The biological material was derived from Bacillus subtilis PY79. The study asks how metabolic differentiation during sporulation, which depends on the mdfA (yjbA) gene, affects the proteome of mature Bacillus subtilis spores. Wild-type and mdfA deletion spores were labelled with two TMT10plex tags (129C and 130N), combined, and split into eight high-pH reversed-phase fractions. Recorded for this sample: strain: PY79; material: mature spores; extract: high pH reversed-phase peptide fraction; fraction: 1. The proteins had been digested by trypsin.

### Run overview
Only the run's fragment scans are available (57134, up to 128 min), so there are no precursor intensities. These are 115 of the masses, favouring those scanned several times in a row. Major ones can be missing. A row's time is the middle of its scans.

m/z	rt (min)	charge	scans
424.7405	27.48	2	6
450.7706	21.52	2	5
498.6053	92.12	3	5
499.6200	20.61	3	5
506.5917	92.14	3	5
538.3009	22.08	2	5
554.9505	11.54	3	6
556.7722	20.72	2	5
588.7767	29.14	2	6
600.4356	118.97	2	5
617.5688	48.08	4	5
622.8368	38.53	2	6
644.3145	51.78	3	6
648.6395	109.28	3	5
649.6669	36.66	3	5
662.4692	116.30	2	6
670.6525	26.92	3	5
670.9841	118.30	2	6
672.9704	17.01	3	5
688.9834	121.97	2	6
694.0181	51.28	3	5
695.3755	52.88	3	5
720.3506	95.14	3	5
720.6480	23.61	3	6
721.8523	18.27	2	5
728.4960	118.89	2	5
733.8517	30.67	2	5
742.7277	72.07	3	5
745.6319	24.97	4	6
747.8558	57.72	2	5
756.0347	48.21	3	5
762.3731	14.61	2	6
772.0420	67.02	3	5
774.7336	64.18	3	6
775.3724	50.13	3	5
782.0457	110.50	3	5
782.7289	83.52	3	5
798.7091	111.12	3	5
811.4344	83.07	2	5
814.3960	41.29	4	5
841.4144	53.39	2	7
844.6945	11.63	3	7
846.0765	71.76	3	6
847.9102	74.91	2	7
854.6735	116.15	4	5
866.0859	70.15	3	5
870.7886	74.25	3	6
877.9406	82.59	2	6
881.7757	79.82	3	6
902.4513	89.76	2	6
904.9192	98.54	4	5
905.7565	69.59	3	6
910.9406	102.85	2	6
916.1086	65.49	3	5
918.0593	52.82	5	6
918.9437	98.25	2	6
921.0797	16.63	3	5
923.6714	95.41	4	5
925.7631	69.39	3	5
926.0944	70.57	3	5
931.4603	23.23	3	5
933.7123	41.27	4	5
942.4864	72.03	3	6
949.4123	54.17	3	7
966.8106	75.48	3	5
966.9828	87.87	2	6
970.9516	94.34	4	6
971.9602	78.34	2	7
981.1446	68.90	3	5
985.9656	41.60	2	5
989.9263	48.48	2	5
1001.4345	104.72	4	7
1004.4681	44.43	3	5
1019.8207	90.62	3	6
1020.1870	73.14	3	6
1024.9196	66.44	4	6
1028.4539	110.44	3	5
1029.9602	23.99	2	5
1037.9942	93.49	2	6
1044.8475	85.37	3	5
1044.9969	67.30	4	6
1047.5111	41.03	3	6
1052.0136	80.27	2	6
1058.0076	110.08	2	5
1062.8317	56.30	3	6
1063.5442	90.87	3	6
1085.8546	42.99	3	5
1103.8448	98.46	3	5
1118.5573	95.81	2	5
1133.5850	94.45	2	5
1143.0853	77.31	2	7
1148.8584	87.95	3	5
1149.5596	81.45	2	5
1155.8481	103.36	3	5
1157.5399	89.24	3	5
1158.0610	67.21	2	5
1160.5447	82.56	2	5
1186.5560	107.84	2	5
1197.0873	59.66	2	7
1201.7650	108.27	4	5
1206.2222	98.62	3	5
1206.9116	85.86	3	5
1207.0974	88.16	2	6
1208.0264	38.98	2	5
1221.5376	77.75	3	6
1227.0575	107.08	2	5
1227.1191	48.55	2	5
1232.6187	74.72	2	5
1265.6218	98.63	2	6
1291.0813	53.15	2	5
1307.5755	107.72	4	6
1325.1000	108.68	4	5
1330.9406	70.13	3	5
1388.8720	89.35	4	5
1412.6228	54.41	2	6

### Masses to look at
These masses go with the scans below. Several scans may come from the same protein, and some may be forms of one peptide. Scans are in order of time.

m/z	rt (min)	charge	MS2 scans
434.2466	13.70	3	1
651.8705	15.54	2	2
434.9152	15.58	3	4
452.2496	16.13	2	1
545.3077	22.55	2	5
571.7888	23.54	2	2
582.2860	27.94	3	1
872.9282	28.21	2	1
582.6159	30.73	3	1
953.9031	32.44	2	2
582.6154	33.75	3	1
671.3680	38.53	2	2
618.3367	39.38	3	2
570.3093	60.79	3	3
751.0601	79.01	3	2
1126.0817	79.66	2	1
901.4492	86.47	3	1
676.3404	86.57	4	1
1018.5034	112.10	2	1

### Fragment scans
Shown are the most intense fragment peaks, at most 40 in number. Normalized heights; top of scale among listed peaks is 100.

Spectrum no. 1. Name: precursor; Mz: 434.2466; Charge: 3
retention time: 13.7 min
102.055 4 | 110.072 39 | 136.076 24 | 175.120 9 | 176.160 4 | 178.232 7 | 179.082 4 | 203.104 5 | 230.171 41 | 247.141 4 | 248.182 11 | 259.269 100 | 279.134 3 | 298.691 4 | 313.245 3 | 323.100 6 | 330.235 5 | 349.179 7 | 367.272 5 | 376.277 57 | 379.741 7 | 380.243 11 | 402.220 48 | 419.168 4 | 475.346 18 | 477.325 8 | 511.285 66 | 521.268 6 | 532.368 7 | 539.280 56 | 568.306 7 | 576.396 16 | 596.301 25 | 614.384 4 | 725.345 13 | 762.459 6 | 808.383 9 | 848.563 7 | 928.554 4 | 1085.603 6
First choice: (+229.16)-GDHGETVK(+229.16)
Est. probability: 99%
Also possible: none
Source protein: Peroxiredoxin Bcp (ygaF, Q796Y8)
Peaks accounted for:
511.285  a3
376.277  y1
539.280  b3
402.220  b2
230.171  intact tag
110.072  imm(H)
596.301  b4
475.346  y2
576.396  y3
725.345  b5
808.383  b6-H2O
568.306  a4
521.268  b3-H2O
762.459  y5
102.055  imm(E)

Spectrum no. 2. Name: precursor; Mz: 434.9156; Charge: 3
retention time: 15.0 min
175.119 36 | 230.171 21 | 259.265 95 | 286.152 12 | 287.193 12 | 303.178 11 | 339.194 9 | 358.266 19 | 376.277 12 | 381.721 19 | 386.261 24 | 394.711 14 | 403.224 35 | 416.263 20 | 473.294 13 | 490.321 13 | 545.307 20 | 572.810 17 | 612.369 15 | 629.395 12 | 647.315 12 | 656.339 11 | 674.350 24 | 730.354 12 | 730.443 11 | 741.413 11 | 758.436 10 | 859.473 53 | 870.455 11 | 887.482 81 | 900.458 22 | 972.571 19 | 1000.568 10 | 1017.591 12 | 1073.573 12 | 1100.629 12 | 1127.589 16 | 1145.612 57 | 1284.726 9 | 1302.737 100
First choice: (+229.16)-GVSREEIQR
Est. probability: 99%
Also possible: none
Source protein: Elongation factor Tu (tuf, P33166)
Peaks accounted for:
1302.737  prec
887.482  b6
175.119  y1
674.350  y5
386.261  b2
900.458  y7-NH3
230.171  intact tag
416.263  y3
545.307  y4
972.571  a7
358.266  a2
612.369  b4-NH3
473.294  b3
286.152  y2-NH3
287.193  b1
629.395  b4
303.178  y2
741.413  b5-NH3
870.455  b6-NH3
730.443  a5
656.339  y5-H2O
758.436  b5
1000.568  b7

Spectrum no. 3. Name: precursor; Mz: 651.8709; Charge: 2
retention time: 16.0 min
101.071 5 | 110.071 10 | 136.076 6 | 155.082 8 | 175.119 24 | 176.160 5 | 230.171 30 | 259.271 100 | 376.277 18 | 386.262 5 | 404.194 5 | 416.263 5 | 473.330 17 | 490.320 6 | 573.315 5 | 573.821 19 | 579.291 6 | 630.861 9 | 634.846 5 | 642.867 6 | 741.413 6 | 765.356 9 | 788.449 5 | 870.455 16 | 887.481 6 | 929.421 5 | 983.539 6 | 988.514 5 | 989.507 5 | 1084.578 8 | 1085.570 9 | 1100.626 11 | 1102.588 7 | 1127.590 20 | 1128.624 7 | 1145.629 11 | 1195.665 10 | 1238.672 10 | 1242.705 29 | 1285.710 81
The same neutral mass as scan 2, at another charge. Recurring here: that scan's b2, b6, y1 and y3.
First choice: (+229.16)-GVSREEIQR
Est. probability: 90%
Also possible: none
Source protein: Elongation factor Tu (tuf, P33166)
Peaks accounted for:
230.171  intact tag
175.119  y1
870.455  b6-NH3
1100.626  a8
1128.624  b8
887.481  b6
741.413  b5-NH3
642.867  prec-H2O(2+)
983.539  b7-NH3
101.071  imm(Q)
416.263  y3
386.262  b2

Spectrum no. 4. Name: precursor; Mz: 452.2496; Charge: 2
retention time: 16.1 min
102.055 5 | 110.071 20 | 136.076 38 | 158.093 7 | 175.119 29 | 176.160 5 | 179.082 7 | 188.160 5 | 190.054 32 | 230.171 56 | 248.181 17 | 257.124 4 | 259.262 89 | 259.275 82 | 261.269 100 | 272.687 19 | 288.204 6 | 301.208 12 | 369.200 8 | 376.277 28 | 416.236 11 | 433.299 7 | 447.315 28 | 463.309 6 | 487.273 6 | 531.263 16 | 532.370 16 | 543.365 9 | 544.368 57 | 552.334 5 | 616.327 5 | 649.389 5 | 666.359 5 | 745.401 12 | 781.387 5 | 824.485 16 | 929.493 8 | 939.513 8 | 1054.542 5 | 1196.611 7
First choice: no reliable match

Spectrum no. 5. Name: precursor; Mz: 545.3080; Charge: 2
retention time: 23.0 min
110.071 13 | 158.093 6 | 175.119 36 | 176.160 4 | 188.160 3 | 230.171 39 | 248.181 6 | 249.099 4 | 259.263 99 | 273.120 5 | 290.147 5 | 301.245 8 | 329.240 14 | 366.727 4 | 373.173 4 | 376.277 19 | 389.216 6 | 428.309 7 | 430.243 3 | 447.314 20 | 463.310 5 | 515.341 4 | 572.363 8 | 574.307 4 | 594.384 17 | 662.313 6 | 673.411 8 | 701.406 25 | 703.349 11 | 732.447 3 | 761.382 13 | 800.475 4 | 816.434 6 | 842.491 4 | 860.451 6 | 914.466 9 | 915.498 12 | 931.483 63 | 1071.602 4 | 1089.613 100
First choice: (+229.16)-VVSGEVDR
Est. probability: 99%
Also possible: none
Source protein: Putative sugar phosphate isomerase YwlF (ywlF, P39156)
Peaks accounted for:
1089.613  prec
230.171  intact tag
175.119  y1
701.406  b5
329.240  b1
761.382  y7
915.498  b7
301.245  a1
673.411  a5
572.363  b4
428.309  b2
389.216  y3
662.313  y6
158.093  y1-NH3
273.120  y2-NH3
290.147  y2
800.475  b6
515.341  b3
373.173  internal VSGE

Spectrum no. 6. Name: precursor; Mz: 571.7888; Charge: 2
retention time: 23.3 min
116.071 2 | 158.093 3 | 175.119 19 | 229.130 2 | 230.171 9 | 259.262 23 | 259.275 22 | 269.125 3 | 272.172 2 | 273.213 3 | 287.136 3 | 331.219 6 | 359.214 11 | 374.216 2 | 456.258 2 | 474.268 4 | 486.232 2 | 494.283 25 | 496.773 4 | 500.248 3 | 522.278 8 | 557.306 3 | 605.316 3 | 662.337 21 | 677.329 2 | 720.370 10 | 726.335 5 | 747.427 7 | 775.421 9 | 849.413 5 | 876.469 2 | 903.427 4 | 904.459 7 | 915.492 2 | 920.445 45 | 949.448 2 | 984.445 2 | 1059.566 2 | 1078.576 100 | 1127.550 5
First choice: (+229.16)-EYM(+15.99)GIER
Est. probability: 99%
Also possible: none
Source protein: Peroxiredoxin Bcp (ygaF, Q796Y8)
Peaks accounted for:
494.283  a2
662.337  b4-CH4SO
175.119  y1
359.214  b1
720.370  y6-CH4SO
230.171  intact tag
775.421  b5-CH4SO
522.278  b2
904.459  b6-CH4SO
331.219  a1
726.335  b4
474.268  y4
287.136  y2-NH3
557.306  y5-CH4SO
605.316  b3-CH4SO
158.093  y1-NH3
456.258  y4-H2O

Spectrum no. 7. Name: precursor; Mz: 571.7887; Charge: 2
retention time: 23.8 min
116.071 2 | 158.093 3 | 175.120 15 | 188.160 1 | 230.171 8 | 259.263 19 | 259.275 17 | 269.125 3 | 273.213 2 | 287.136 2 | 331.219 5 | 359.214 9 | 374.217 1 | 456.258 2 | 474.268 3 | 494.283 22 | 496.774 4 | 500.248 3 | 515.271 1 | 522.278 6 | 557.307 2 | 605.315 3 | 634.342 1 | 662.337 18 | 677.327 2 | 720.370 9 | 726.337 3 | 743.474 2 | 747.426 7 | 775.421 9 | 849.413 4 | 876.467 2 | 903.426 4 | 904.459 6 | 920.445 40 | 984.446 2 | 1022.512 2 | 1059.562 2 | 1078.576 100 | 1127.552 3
Same precursor as scan 6. The peaks in common include scan 6's b1, b2, b4, y1 and y4.
First choice: (+229.16)-EYM(+15.99)GIER
Est. probability: 99%
Also possible: none
Source protein: Peroxiredoxin Bcp (ygaF, Q796Y8)
Peaks accounted for:
494.283  a2
662.337  b4-CH4SO
175.120  y1
775.421  b5-CH4SO
359.214  b1
720.370  y6-CH4SO
230.171  intact tag
904.459  b6-CH4SO
522.278  b2
331.219  a1
726.337  b4
605.315  b3-CH4SO
474.268  y4
158.093  y1-NH3
287.136  y2-NH3
557.307  y5-CH4SO
456.258  y4-H2O

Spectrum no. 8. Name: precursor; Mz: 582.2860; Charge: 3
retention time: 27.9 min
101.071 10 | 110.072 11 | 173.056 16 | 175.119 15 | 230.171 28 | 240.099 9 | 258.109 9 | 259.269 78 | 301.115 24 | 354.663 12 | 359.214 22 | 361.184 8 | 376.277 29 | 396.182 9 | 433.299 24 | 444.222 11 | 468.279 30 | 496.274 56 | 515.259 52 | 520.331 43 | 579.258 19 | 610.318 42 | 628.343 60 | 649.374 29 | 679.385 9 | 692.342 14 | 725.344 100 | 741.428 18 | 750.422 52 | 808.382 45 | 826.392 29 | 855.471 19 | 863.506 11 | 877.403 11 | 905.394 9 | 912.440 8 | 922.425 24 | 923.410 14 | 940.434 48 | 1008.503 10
First choice: (+229.16)-EHNDTNILAM(+15.99)GER
Est. probability: 99%
Also possible: none
Source protein: Putative sugar phosphate isomerase YwlF (ywlF, P39156)
Peaks accounted for:
725.344  b4
628.343  y6-CH4SO
496.274  b2
515.259  y5-CH4SO
940.434  b6
808.382  b5-H2O
610.318  b3
468.279  a2
826.392  b5
230.171  intact tag
922.425  b6-H2O
359.214  b1
855.471  y8-CH4SO
579.258  y5
741.428  y7-CH4SO
175.119  y1
692.342  y6
923.410  b6-NH3
354.663  b4-NH3(2+)
110.072  imm(H)
444.222  y4-CH4SO
361.184  y3
912.440  a6

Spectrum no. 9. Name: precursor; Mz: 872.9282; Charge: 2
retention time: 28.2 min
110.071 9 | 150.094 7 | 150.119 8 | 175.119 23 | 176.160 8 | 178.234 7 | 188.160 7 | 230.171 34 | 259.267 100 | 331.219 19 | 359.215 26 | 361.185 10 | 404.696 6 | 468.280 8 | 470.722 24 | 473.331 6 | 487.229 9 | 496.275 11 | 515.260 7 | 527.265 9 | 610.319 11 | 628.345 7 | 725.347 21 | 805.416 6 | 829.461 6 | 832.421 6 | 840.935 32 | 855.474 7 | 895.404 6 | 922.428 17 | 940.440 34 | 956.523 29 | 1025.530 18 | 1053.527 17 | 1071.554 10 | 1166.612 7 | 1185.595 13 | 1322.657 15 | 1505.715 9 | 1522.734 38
Same neutral mass as scan 8, in a different charge state and at about the same time. Shared peaks include that scan's b1, b2, b3, b4, b6, y1 and y3.
First choice: (+229.16)-EHNDTNILAM(+15.99)GER
Est. probability: 99%
Also possible: none
Source protein: Putative sugar phosphate isomerase YwlF (ywlF, P39156)
Peaks accounted for:
230.171  intact tag
940.440  b6
840.935  prec-CH4SO(2+)
956.523  y9-CH4SO
359.215  b1
470.722  b6(2+)
175.119  y1
725.347  b4
331.219  a1
1025.530  a7
1053.527  b7
922.428  b6-H2O
1322.657  y12-CH4SO
1185.595  y11-CH4SO
610.319  b3
496.275  b2
361.185  y3
1071.554  y10-CH4SO
110.071  imm(H)
527.265  b7(2+)
468.280  a2
515.260  y5-CH4SO
628.345  y6-CH4SO
855.474  y8-CH4SO
1166.612  b8

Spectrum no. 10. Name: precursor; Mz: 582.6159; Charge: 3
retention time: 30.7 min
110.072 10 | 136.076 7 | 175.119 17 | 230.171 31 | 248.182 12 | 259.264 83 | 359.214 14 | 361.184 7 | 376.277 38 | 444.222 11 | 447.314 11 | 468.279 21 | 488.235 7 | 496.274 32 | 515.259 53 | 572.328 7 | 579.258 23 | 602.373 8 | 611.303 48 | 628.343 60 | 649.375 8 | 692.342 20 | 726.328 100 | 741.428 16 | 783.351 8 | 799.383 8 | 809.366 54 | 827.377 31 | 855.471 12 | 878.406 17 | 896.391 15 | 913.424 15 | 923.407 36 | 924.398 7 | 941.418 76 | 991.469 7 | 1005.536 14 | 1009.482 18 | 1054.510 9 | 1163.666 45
Relative to scan 9, this peptide measures about 0.98 Da heavier. Shared peaks include that scan's b1, b2, y1 and y3. Moved by the same mass: that scan's b3 to 611.303, b4 to 726.328, b6 to 941.418, b7 to 1054.510.
First choice: (+229.16)-EHN(+0.98)DTNILAM(+15.99)GER
Est. probability: 99%
Also possible: none
Source protein: Putative sugar phosphate isomerase YwlF (ywlF, P39156)
Peaks accounted for:
726.328  b4
941.418  b6
628.343  y6-CH4SO
809.366  b5-H2O
515.259  y5-CH4SO
611.303  b3
923.407  b6-H2O
496.274  b2
230.171  intact tag
827.377  b5
579.258  y5
468.279  a2
692.342  y6
175.119  y1
741.428  y7-CH4SO
913.424  a6
359.214  b1
855.471  y8-CH4SO
444.222  y4-CH4SO
110.072  imm(H)
1054.510  b7
799.383  a5
361.184  y3
924.398  b6-NH3

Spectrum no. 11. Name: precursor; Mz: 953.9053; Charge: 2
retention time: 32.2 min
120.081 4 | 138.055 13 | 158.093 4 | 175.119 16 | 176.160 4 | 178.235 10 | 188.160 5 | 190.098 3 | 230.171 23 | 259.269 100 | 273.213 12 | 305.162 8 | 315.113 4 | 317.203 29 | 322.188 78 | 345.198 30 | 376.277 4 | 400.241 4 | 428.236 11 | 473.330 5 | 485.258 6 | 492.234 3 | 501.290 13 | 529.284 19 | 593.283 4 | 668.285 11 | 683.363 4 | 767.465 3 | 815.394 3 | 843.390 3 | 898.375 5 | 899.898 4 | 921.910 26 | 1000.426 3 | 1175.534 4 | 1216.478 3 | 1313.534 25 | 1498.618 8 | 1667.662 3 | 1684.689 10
First choice: (+229.16)-DM(+15.99)TPGC(+57.02)TTEAC(+57.02)DFR isolated at M+1
Est. probability: 99%
Also possible: none
Source protein: Peroxiredoxin Bcp (ygaF, Q796Y8)
Peaks accounted for:
322.188  y2
345.198  b1
317.203  a1
1313.534  y11
230.171  intact tag
529.284  b3-CH4SO
175.119  y1
428.236  b2-CH4SO
668.285  y5
305.162  y2-NH3
898.375  y7
120.081  imm(F)
158.093  y1-NH3
683.363  b5-CH4SO
315.113  internal PGC(+57.02)
593.283  b3
1216.478  y10
843.390  b6-CH4SO
492.234  b2

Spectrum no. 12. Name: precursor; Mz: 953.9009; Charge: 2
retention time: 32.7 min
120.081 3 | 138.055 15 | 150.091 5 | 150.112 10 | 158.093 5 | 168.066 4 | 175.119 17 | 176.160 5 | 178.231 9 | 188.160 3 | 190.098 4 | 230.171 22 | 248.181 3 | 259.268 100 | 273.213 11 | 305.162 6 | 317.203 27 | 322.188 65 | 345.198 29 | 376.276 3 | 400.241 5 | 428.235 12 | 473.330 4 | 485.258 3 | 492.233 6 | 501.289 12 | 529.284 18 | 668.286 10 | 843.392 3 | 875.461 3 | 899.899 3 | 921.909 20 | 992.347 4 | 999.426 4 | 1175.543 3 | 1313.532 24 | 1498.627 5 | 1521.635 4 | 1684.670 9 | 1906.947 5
First choice: (+229.16)-DM(+15.99)TPGC(+57.02)TTEAC(+57.02)DFR isolated at M+1
Est. probability: 99%
Also possible: none
Source protein: Peroxiredoxin Bcp (ygaF, Q796Y8)
Peaks accounted for:
322.188  y2
345.198  b1
317.203  a1
1313.532  y11
230.171  intact tag
529.284  b3-CH4SO
175.119  y1
428.235  b2-CH4SO
668.286  y5
305.162  y2-NH3
492.233  b2
158.093  y1-NH3
999.426  y8
120.081  imm(F)
843.392  b6-CH4SO

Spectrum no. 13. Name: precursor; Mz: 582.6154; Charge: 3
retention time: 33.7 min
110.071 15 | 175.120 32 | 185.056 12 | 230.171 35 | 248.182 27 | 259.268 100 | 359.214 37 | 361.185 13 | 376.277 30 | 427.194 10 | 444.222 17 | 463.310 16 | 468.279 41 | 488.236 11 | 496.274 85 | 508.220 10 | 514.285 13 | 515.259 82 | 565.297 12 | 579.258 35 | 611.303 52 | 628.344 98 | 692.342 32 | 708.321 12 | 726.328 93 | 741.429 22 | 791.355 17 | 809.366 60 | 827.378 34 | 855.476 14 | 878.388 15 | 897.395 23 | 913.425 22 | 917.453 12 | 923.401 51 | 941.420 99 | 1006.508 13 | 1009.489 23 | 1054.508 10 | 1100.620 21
Same precursor as scan 10, but 3 min later. Recurring here: that scan's b4, b5, b6, b7, y1, y3, y5 and y6.
First choice: (+229.16)-EHN(+0.98)DTNILAM(+15.99)GER
Est. probability: 99%
Also possible: none
Source protein: Putative sugar phosphate isomerase YwlF (ywlF, P39156)
Peaks accounted for:
941.420  b6
628.344  y6-CH4SO
726.328  b4
496.274  b2
515.259  y5-CH4SO
809.366  b5-H2O
611.303  b3
923.401  b6-H2O
468.279  a2
359.214  b1
230.171  intact tag
579.258  y5
827.378  b5
692.342  y6
175.120  y1
741.429  y7-CH4SO
913.425  a6
444.222  y4-CH4SO
110.071  imm(H)
855.476  y8-CH4SO
361.185  y3
708.321  b4-H2O
508.220  y4
1054.508  b7

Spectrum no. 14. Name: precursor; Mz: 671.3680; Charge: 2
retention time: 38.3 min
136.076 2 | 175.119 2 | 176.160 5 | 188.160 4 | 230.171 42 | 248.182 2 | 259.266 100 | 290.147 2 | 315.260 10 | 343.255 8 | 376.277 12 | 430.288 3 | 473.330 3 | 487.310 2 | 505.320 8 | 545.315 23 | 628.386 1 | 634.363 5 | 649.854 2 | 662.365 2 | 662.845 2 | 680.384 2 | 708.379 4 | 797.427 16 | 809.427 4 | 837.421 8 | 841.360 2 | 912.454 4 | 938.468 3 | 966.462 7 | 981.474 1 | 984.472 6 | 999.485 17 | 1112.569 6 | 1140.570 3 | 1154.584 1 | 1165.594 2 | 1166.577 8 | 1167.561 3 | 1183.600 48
First choice: (+229.16)-ISDYEEK(+229.16)
Est. probability: 99%
Also possible: none
Source protein: Putative sugar phosphate isomerase YwlF (ywlF, P39156)
Peaks accounted for:
230.171  intact tag
545.315  b3
999.485  y6
797.427  y4
376.277  y1
315.260  a1
837.421  b5
505.320  y2
343.255  b1
966.462  b6
634.363  y3
708.379  b4
809.427  a5
912.454  y5
430.288  b2
938.468  a6
136.076  imm(Y)
487.310  y2-H2O
662.365  prec-H2O(2+)
680.384  a4
981.474  y6-H2O

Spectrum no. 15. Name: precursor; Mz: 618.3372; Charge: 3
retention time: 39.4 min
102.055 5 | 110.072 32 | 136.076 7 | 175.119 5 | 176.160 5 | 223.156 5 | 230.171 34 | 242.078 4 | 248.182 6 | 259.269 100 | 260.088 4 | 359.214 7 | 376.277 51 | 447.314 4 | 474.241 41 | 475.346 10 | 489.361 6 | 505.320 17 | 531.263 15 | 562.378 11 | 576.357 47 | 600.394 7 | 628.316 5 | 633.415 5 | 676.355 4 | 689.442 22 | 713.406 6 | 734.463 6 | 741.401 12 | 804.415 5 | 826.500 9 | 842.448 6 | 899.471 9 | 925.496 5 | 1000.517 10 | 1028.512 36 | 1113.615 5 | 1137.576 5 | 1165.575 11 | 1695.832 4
First choice: (+229.16)-ENGPITGEHIAEK(+229.16)
Est. probability: 90%
Also possible: none
Source protein: Transcriptional repressor CcpN (ccpN, O34994)
Peaks accounted for:
376.277  y1
576.357  y3
230.171  intact tag
110.072  imm(H)
689.442  y4
505.320  y2
826.500  y5
359.214  b1
102.055  imm(E)
1113.615  y8

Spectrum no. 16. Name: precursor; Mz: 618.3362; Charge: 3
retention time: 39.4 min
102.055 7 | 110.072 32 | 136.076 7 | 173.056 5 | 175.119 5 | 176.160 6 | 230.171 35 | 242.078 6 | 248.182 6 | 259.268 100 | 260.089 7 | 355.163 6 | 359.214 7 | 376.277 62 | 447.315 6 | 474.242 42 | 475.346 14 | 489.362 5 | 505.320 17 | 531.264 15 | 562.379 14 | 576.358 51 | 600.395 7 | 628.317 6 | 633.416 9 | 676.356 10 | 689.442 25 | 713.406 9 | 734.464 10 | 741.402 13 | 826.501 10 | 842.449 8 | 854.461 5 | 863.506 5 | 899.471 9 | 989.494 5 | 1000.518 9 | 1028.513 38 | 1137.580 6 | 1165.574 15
Same precursor as scan 15 and at about the same time. Shared peaks include that scan's b1, y1, y2, y3, y4 and y5.
First choice: (+229.16)-ENGPITGEHIAEK(+229.16)
Est. probability: 90%
Also possible: none
Source protein: Transcriptional repressor CcpN (ccpN, O34994)
Peaks accounted for:
376.277  y1
576.358  y3
230.171  intact tag
110.072  imm(H)
689.442  y4
505.320  y2
826.501  y5
359.214  b1
102.055  imm(E)

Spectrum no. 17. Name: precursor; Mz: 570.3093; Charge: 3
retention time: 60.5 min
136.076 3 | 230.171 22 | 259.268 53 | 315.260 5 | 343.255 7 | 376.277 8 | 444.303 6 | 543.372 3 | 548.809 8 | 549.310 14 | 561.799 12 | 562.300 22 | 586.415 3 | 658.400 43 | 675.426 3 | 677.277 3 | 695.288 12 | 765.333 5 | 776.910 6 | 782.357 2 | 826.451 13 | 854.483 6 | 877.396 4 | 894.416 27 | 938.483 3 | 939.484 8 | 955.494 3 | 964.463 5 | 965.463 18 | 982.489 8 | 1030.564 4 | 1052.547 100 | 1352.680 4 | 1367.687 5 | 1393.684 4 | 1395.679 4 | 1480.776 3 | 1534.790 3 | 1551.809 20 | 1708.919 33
First choice: unknown

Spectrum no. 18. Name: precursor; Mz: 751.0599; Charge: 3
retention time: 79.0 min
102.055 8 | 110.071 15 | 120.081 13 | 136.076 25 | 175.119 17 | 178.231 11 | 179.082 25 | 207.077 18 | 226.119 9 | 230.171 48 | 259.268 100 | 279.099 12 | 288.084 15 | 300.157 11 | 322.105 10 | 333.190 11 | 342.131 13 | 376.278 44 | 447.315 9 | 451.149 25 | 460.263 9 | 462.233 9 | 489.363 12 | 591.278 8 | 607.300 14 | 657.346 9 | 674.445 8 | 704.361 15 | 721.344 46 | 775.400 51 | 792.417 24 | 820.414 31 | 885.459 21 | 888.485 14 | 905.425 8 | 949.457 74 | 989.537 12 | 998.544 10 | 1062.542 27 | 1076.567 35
First choice: (+229.16)-TEM(+15.99)NVELISTIAIEEGTR
Est. probability: 99%
Also possible: none
Source protein: Elongation factor Tu (tuf, P33166)
Peaks accounted for:
949.457  b6
775.400  y7
230.171  intact tag
721.344  b4
1076.567  y10
820.414  b5
1062.542  b7
792.417  a5
885.459  b6-CH4SO
175.119  y1
704.361  y6
607.300  b3
888.485  y8
989.537  y9
333.190  y3
998.544  b7-CH4SO
462.233  y4
657.346  b4-CH4SO
460.263  b2
591.278  y5
102.055  imm(E)

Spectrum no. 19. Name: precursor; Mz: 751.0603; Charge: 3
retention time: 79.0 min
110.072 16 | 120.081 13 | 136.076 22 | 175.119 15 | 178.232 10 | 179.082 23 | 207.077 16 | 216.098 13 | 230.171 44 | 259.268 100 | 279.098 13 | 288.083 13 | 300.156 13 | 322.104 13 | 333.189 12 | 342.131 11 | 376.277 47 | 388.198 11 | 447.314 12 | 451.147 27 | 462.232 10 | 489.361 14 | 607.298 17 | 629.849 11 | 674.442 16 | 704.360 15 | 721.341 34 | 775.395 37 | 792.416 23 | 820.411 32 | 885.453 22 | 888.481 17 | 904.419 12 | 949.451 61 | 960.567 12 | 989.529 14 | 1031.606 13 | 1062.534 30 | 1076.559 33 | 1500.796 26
The same precursor as scan 18 and at about the same time. Recurring here: scan 18's y1, y3, y4, y6, y7, y8, y9 and y10.
First choice: (+229.16)-TEM(+15.99)NVELISTIAIEEGTR
Est. probability: 99%
Also possible: none
Source protein: Elongation factor Tu (tuf, P33166)
Peaks accounted for:
949.451  b6
230.171  intact tag
775.395  y7
721.341  b4
1076.559  y10
820.411  b5
1062.534  b7
792.416  a5
885.453  b6-CH4SO
607.298  b3
888.481  y8
704.360  y6
175.119  y1
989.529  y9
333.189  y3
388.198  y7(2+)
462.232  y4

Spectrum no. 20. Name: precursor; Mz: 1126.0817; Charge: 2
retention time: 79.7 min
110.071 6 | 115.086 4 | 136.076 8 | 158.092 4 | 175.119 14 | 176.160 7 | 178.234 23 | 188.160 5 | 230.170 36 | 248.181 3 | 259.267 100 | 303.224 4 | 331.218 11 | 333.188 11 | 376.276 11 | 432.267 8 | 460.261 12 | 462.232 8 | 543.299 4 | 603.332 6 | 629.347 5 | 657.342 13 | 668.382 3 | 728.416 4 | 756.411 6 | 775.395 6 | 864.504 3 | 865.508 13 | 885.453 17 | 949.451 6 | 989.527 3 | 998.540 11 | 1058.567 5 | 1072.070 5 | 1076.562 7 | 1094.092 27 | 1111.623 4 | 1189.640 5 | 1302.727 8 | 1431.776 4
Same neutral mass as scan 18, in a different charge state. Recurring here: that scan's b2, b6, y1, y3, y4, y7, y9 and y10.
First choice: (+229.16)-TEM(+15.99)NVELISTIAIEEGTR
Est. probability: 99%
Also possible: none
Source protein: Elongation factor Tu (tuf, P33166)
Peaks accounted for:
230.170  intact tag
1094.092  prec-CH4SO(2+)
885.453  b6-CH4SO
175.119  y1
657.342  b4-CH4SO
460.261  b2
333.188  y3
331.218  b1
998.540  b7-CH4SO
432.267  a2
462.232  y4
1302.727  y12
1076.562  y10
756.411  b5-CH4SO
949.451  b6
775.395  y7
1189.640  y11
543.299  b3-CH4SO
1431.776  y13
158.092  y1-NH3
1111.623  b8-CH4SO
303.224  a1
989.527  y9

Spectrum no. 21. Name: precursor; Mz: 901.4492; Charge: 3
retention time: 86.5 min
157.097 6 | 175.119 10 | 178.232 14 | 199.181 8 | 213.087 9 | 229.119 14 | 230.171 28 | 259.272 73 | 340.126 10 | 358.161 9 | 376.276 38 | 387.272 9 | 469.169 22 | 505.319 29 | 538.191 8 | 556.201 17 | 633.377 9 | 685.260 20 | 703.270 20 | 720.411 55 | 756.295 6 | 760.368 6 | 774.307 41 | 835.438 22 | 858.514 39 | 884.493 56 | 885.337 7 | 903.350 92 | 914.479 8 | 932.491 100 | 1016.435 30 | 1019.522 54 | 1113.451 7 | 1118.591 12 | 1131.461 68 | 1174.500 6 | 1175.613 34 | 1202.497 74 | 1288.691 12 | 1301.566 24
First choice: DSHESFAELDAVIIGVSPDSQEK(+229.16)
Est. probability: 99%
Also possible: none
Source protein: Peroxiredoxin Bcp (ygaF, Q796Y8)
Peaks accounted for:
932.491  y6
903.350  b8
1202.497  b11
1131.461  b10
720.411  y4
1019.522  y7
774.307  b7
376.276  y1
1175.613  y9
1016.435  b9
505.319  y2
230.171  intact tag
1301.566  b12
835.438  y5
469.169  b4
685.260  b6-H2O
703.270  b6
556.201  b5
229.119  internal LD
1288.691  y10
1118.591  y8
340.126  b3
633.377  y3
358.161  internal ELD
213.087  internal PD
538.191  b5-H2O
914.479  y6-H2O
1113.451  b10-H2O
885.337  b8-H2O
1174.500  a11
756.295  b7-H2O
157.097  internal GV

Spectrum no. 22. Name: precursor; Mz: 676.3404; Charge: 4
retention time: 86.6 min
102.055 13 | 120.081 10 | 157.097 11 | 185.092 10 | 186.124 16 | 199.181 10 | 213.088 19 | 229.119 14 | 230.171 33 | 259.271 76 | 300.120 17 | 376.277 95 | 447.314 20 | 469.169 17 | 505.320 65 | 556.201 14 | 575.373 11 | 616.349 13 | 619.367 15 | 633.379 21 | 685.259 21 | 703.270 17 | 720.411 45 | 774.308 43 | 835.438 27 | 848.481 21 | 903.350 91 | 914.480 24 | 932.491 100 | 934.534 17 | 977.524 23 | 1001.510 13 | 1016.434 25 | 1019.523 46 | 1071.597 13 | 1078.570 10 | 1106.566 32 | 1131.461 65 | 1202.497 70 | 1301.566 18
The same neutral mass as scan 21, in a different charge state and at about the same time. Recurring here: that scan's b12, y1, y2, y3, y4, y5, y6 and y7.
First choice: DSHESFAELDAVIIGVSPDSQEK(+229.16)
Est. probability: 99%
Also possible: none
Source protein: Peroxiredoxin Bcp (ygaF, Q796Y8)
Peaks accounted for:
932.491  y6
376.277  y1
903.350  b8
1202.497  b11
505.320  y2
1131.461  b10
1019.523  y7
720.411  y4
774.308  b7
230.171  intact tag
835.438  y5
1016.434  b9
914.480  y6-H2O
633.379  y3
685.259  b6-H2O
213.088  internal PD
1301.566  b12
469.169  b4
703.270  b6
300.120  internal SPD
556.201  b5
229.119  internal LD
102.055  imm(E)
1001.510  y7-H2O
616.349  y3-NH3
157.097  internal GV
185.092  internal SP
120.081  imm(F)

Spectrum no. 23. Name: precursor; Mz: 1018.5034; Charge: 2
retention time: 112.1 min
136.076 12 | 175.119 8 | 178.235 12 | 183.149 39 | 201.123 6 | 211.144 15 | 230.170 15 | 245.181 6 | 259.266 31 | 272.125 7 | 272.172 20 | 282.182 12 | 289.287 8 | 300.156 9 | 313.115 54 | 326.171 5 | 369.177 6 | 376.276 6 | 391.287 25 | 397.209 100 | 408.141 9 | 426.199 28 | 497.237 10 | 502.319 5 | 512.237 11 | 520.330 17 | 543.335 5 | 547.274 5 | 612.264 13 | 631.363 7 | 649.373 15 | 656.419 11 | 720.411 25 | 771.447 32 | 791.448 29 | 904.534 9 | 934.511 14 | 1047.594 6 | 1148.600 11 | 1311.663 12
First choice: none found

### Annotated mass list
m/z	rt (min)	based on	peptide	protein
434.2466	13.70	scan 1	(+229.16)-GDHGETVK(+229.16)	ygaF
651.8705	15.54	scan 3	(+229.16)-GVSREEIQR	tuf
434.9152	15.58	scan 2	(+229.16)-GVSREEIQR	tuf
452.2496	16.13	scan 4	unknown	-
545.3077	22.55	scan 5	(+229.16)-VVSGEVDR	ywlF
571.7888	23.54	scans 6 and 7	(+229.16)-EYM(+15.99)GIER	ygaF
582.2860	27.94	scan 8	(+229.16)-EHNDTNILAM(+15.99)GER	ywlF
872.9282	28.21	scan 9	(+229.16)-EHNDTNILAM(+15.99)GER	ywlF
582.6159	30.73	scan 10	(+229.16)-EHN(+0.98)DTNILAM(+15.99)GER	ywlF
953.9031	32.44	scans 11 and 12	(+229.16)-DM(+15.99)TPGC(+57.02)TTEAC(+57.02)DFR isolated at M+1	ygaF
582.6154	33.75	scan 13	(+229.16)-EHN(+0.98)DTNILAM(+15.99)GER	ywlF
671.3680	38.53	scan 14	(+229.16)-ISDYEEK(+229.16)	ywlF
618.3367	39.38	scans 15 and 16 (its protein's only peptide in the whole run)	(+229.16)-ENGPITGEHIAEK(+229.16)	ccpN (rests on one peptide)
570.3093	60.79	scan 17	unknown	-
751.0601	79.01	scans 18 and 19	(+229.16)-TEM(+15.99)NVELISTIAIEEGTR	tuf
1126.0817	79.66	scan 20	(+229.16)-TEM(+15.99)NVELISTIAIEEGTR	tuf
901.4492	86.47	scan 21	DSHESFAELDAVIIGVSPDSQEK(+229.16)	ygaF
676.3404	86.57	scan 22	DSHESFAELDAVIIGVSPDSQEK(+229.16)	ygaF
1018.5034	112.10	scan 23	unknown	-

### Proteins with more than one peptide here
- Scans 1, 6, 7, 11, 12, 21 and 22: 4 peptides of Peroxiredoxin Bcp (ygaF, Q796Y8). These scans cover residues 16-23, 40-76 and 114-120 of its 157 residues.
- Scans 2, 3, 18, 19 and 20: 2 peptides of Elongation factor Tu (tuf, P33166). These scans cover residues 283-291 and 359-376 of its 396 residues.
- Scans 5, 8, 9, 10, 13 and 14: 3 peptides of Putative sugar phosphate isomerase YwlF (ywlF, P39156). These scans cover residues 54-61, 98-110 and 141-147 of its 149 residues.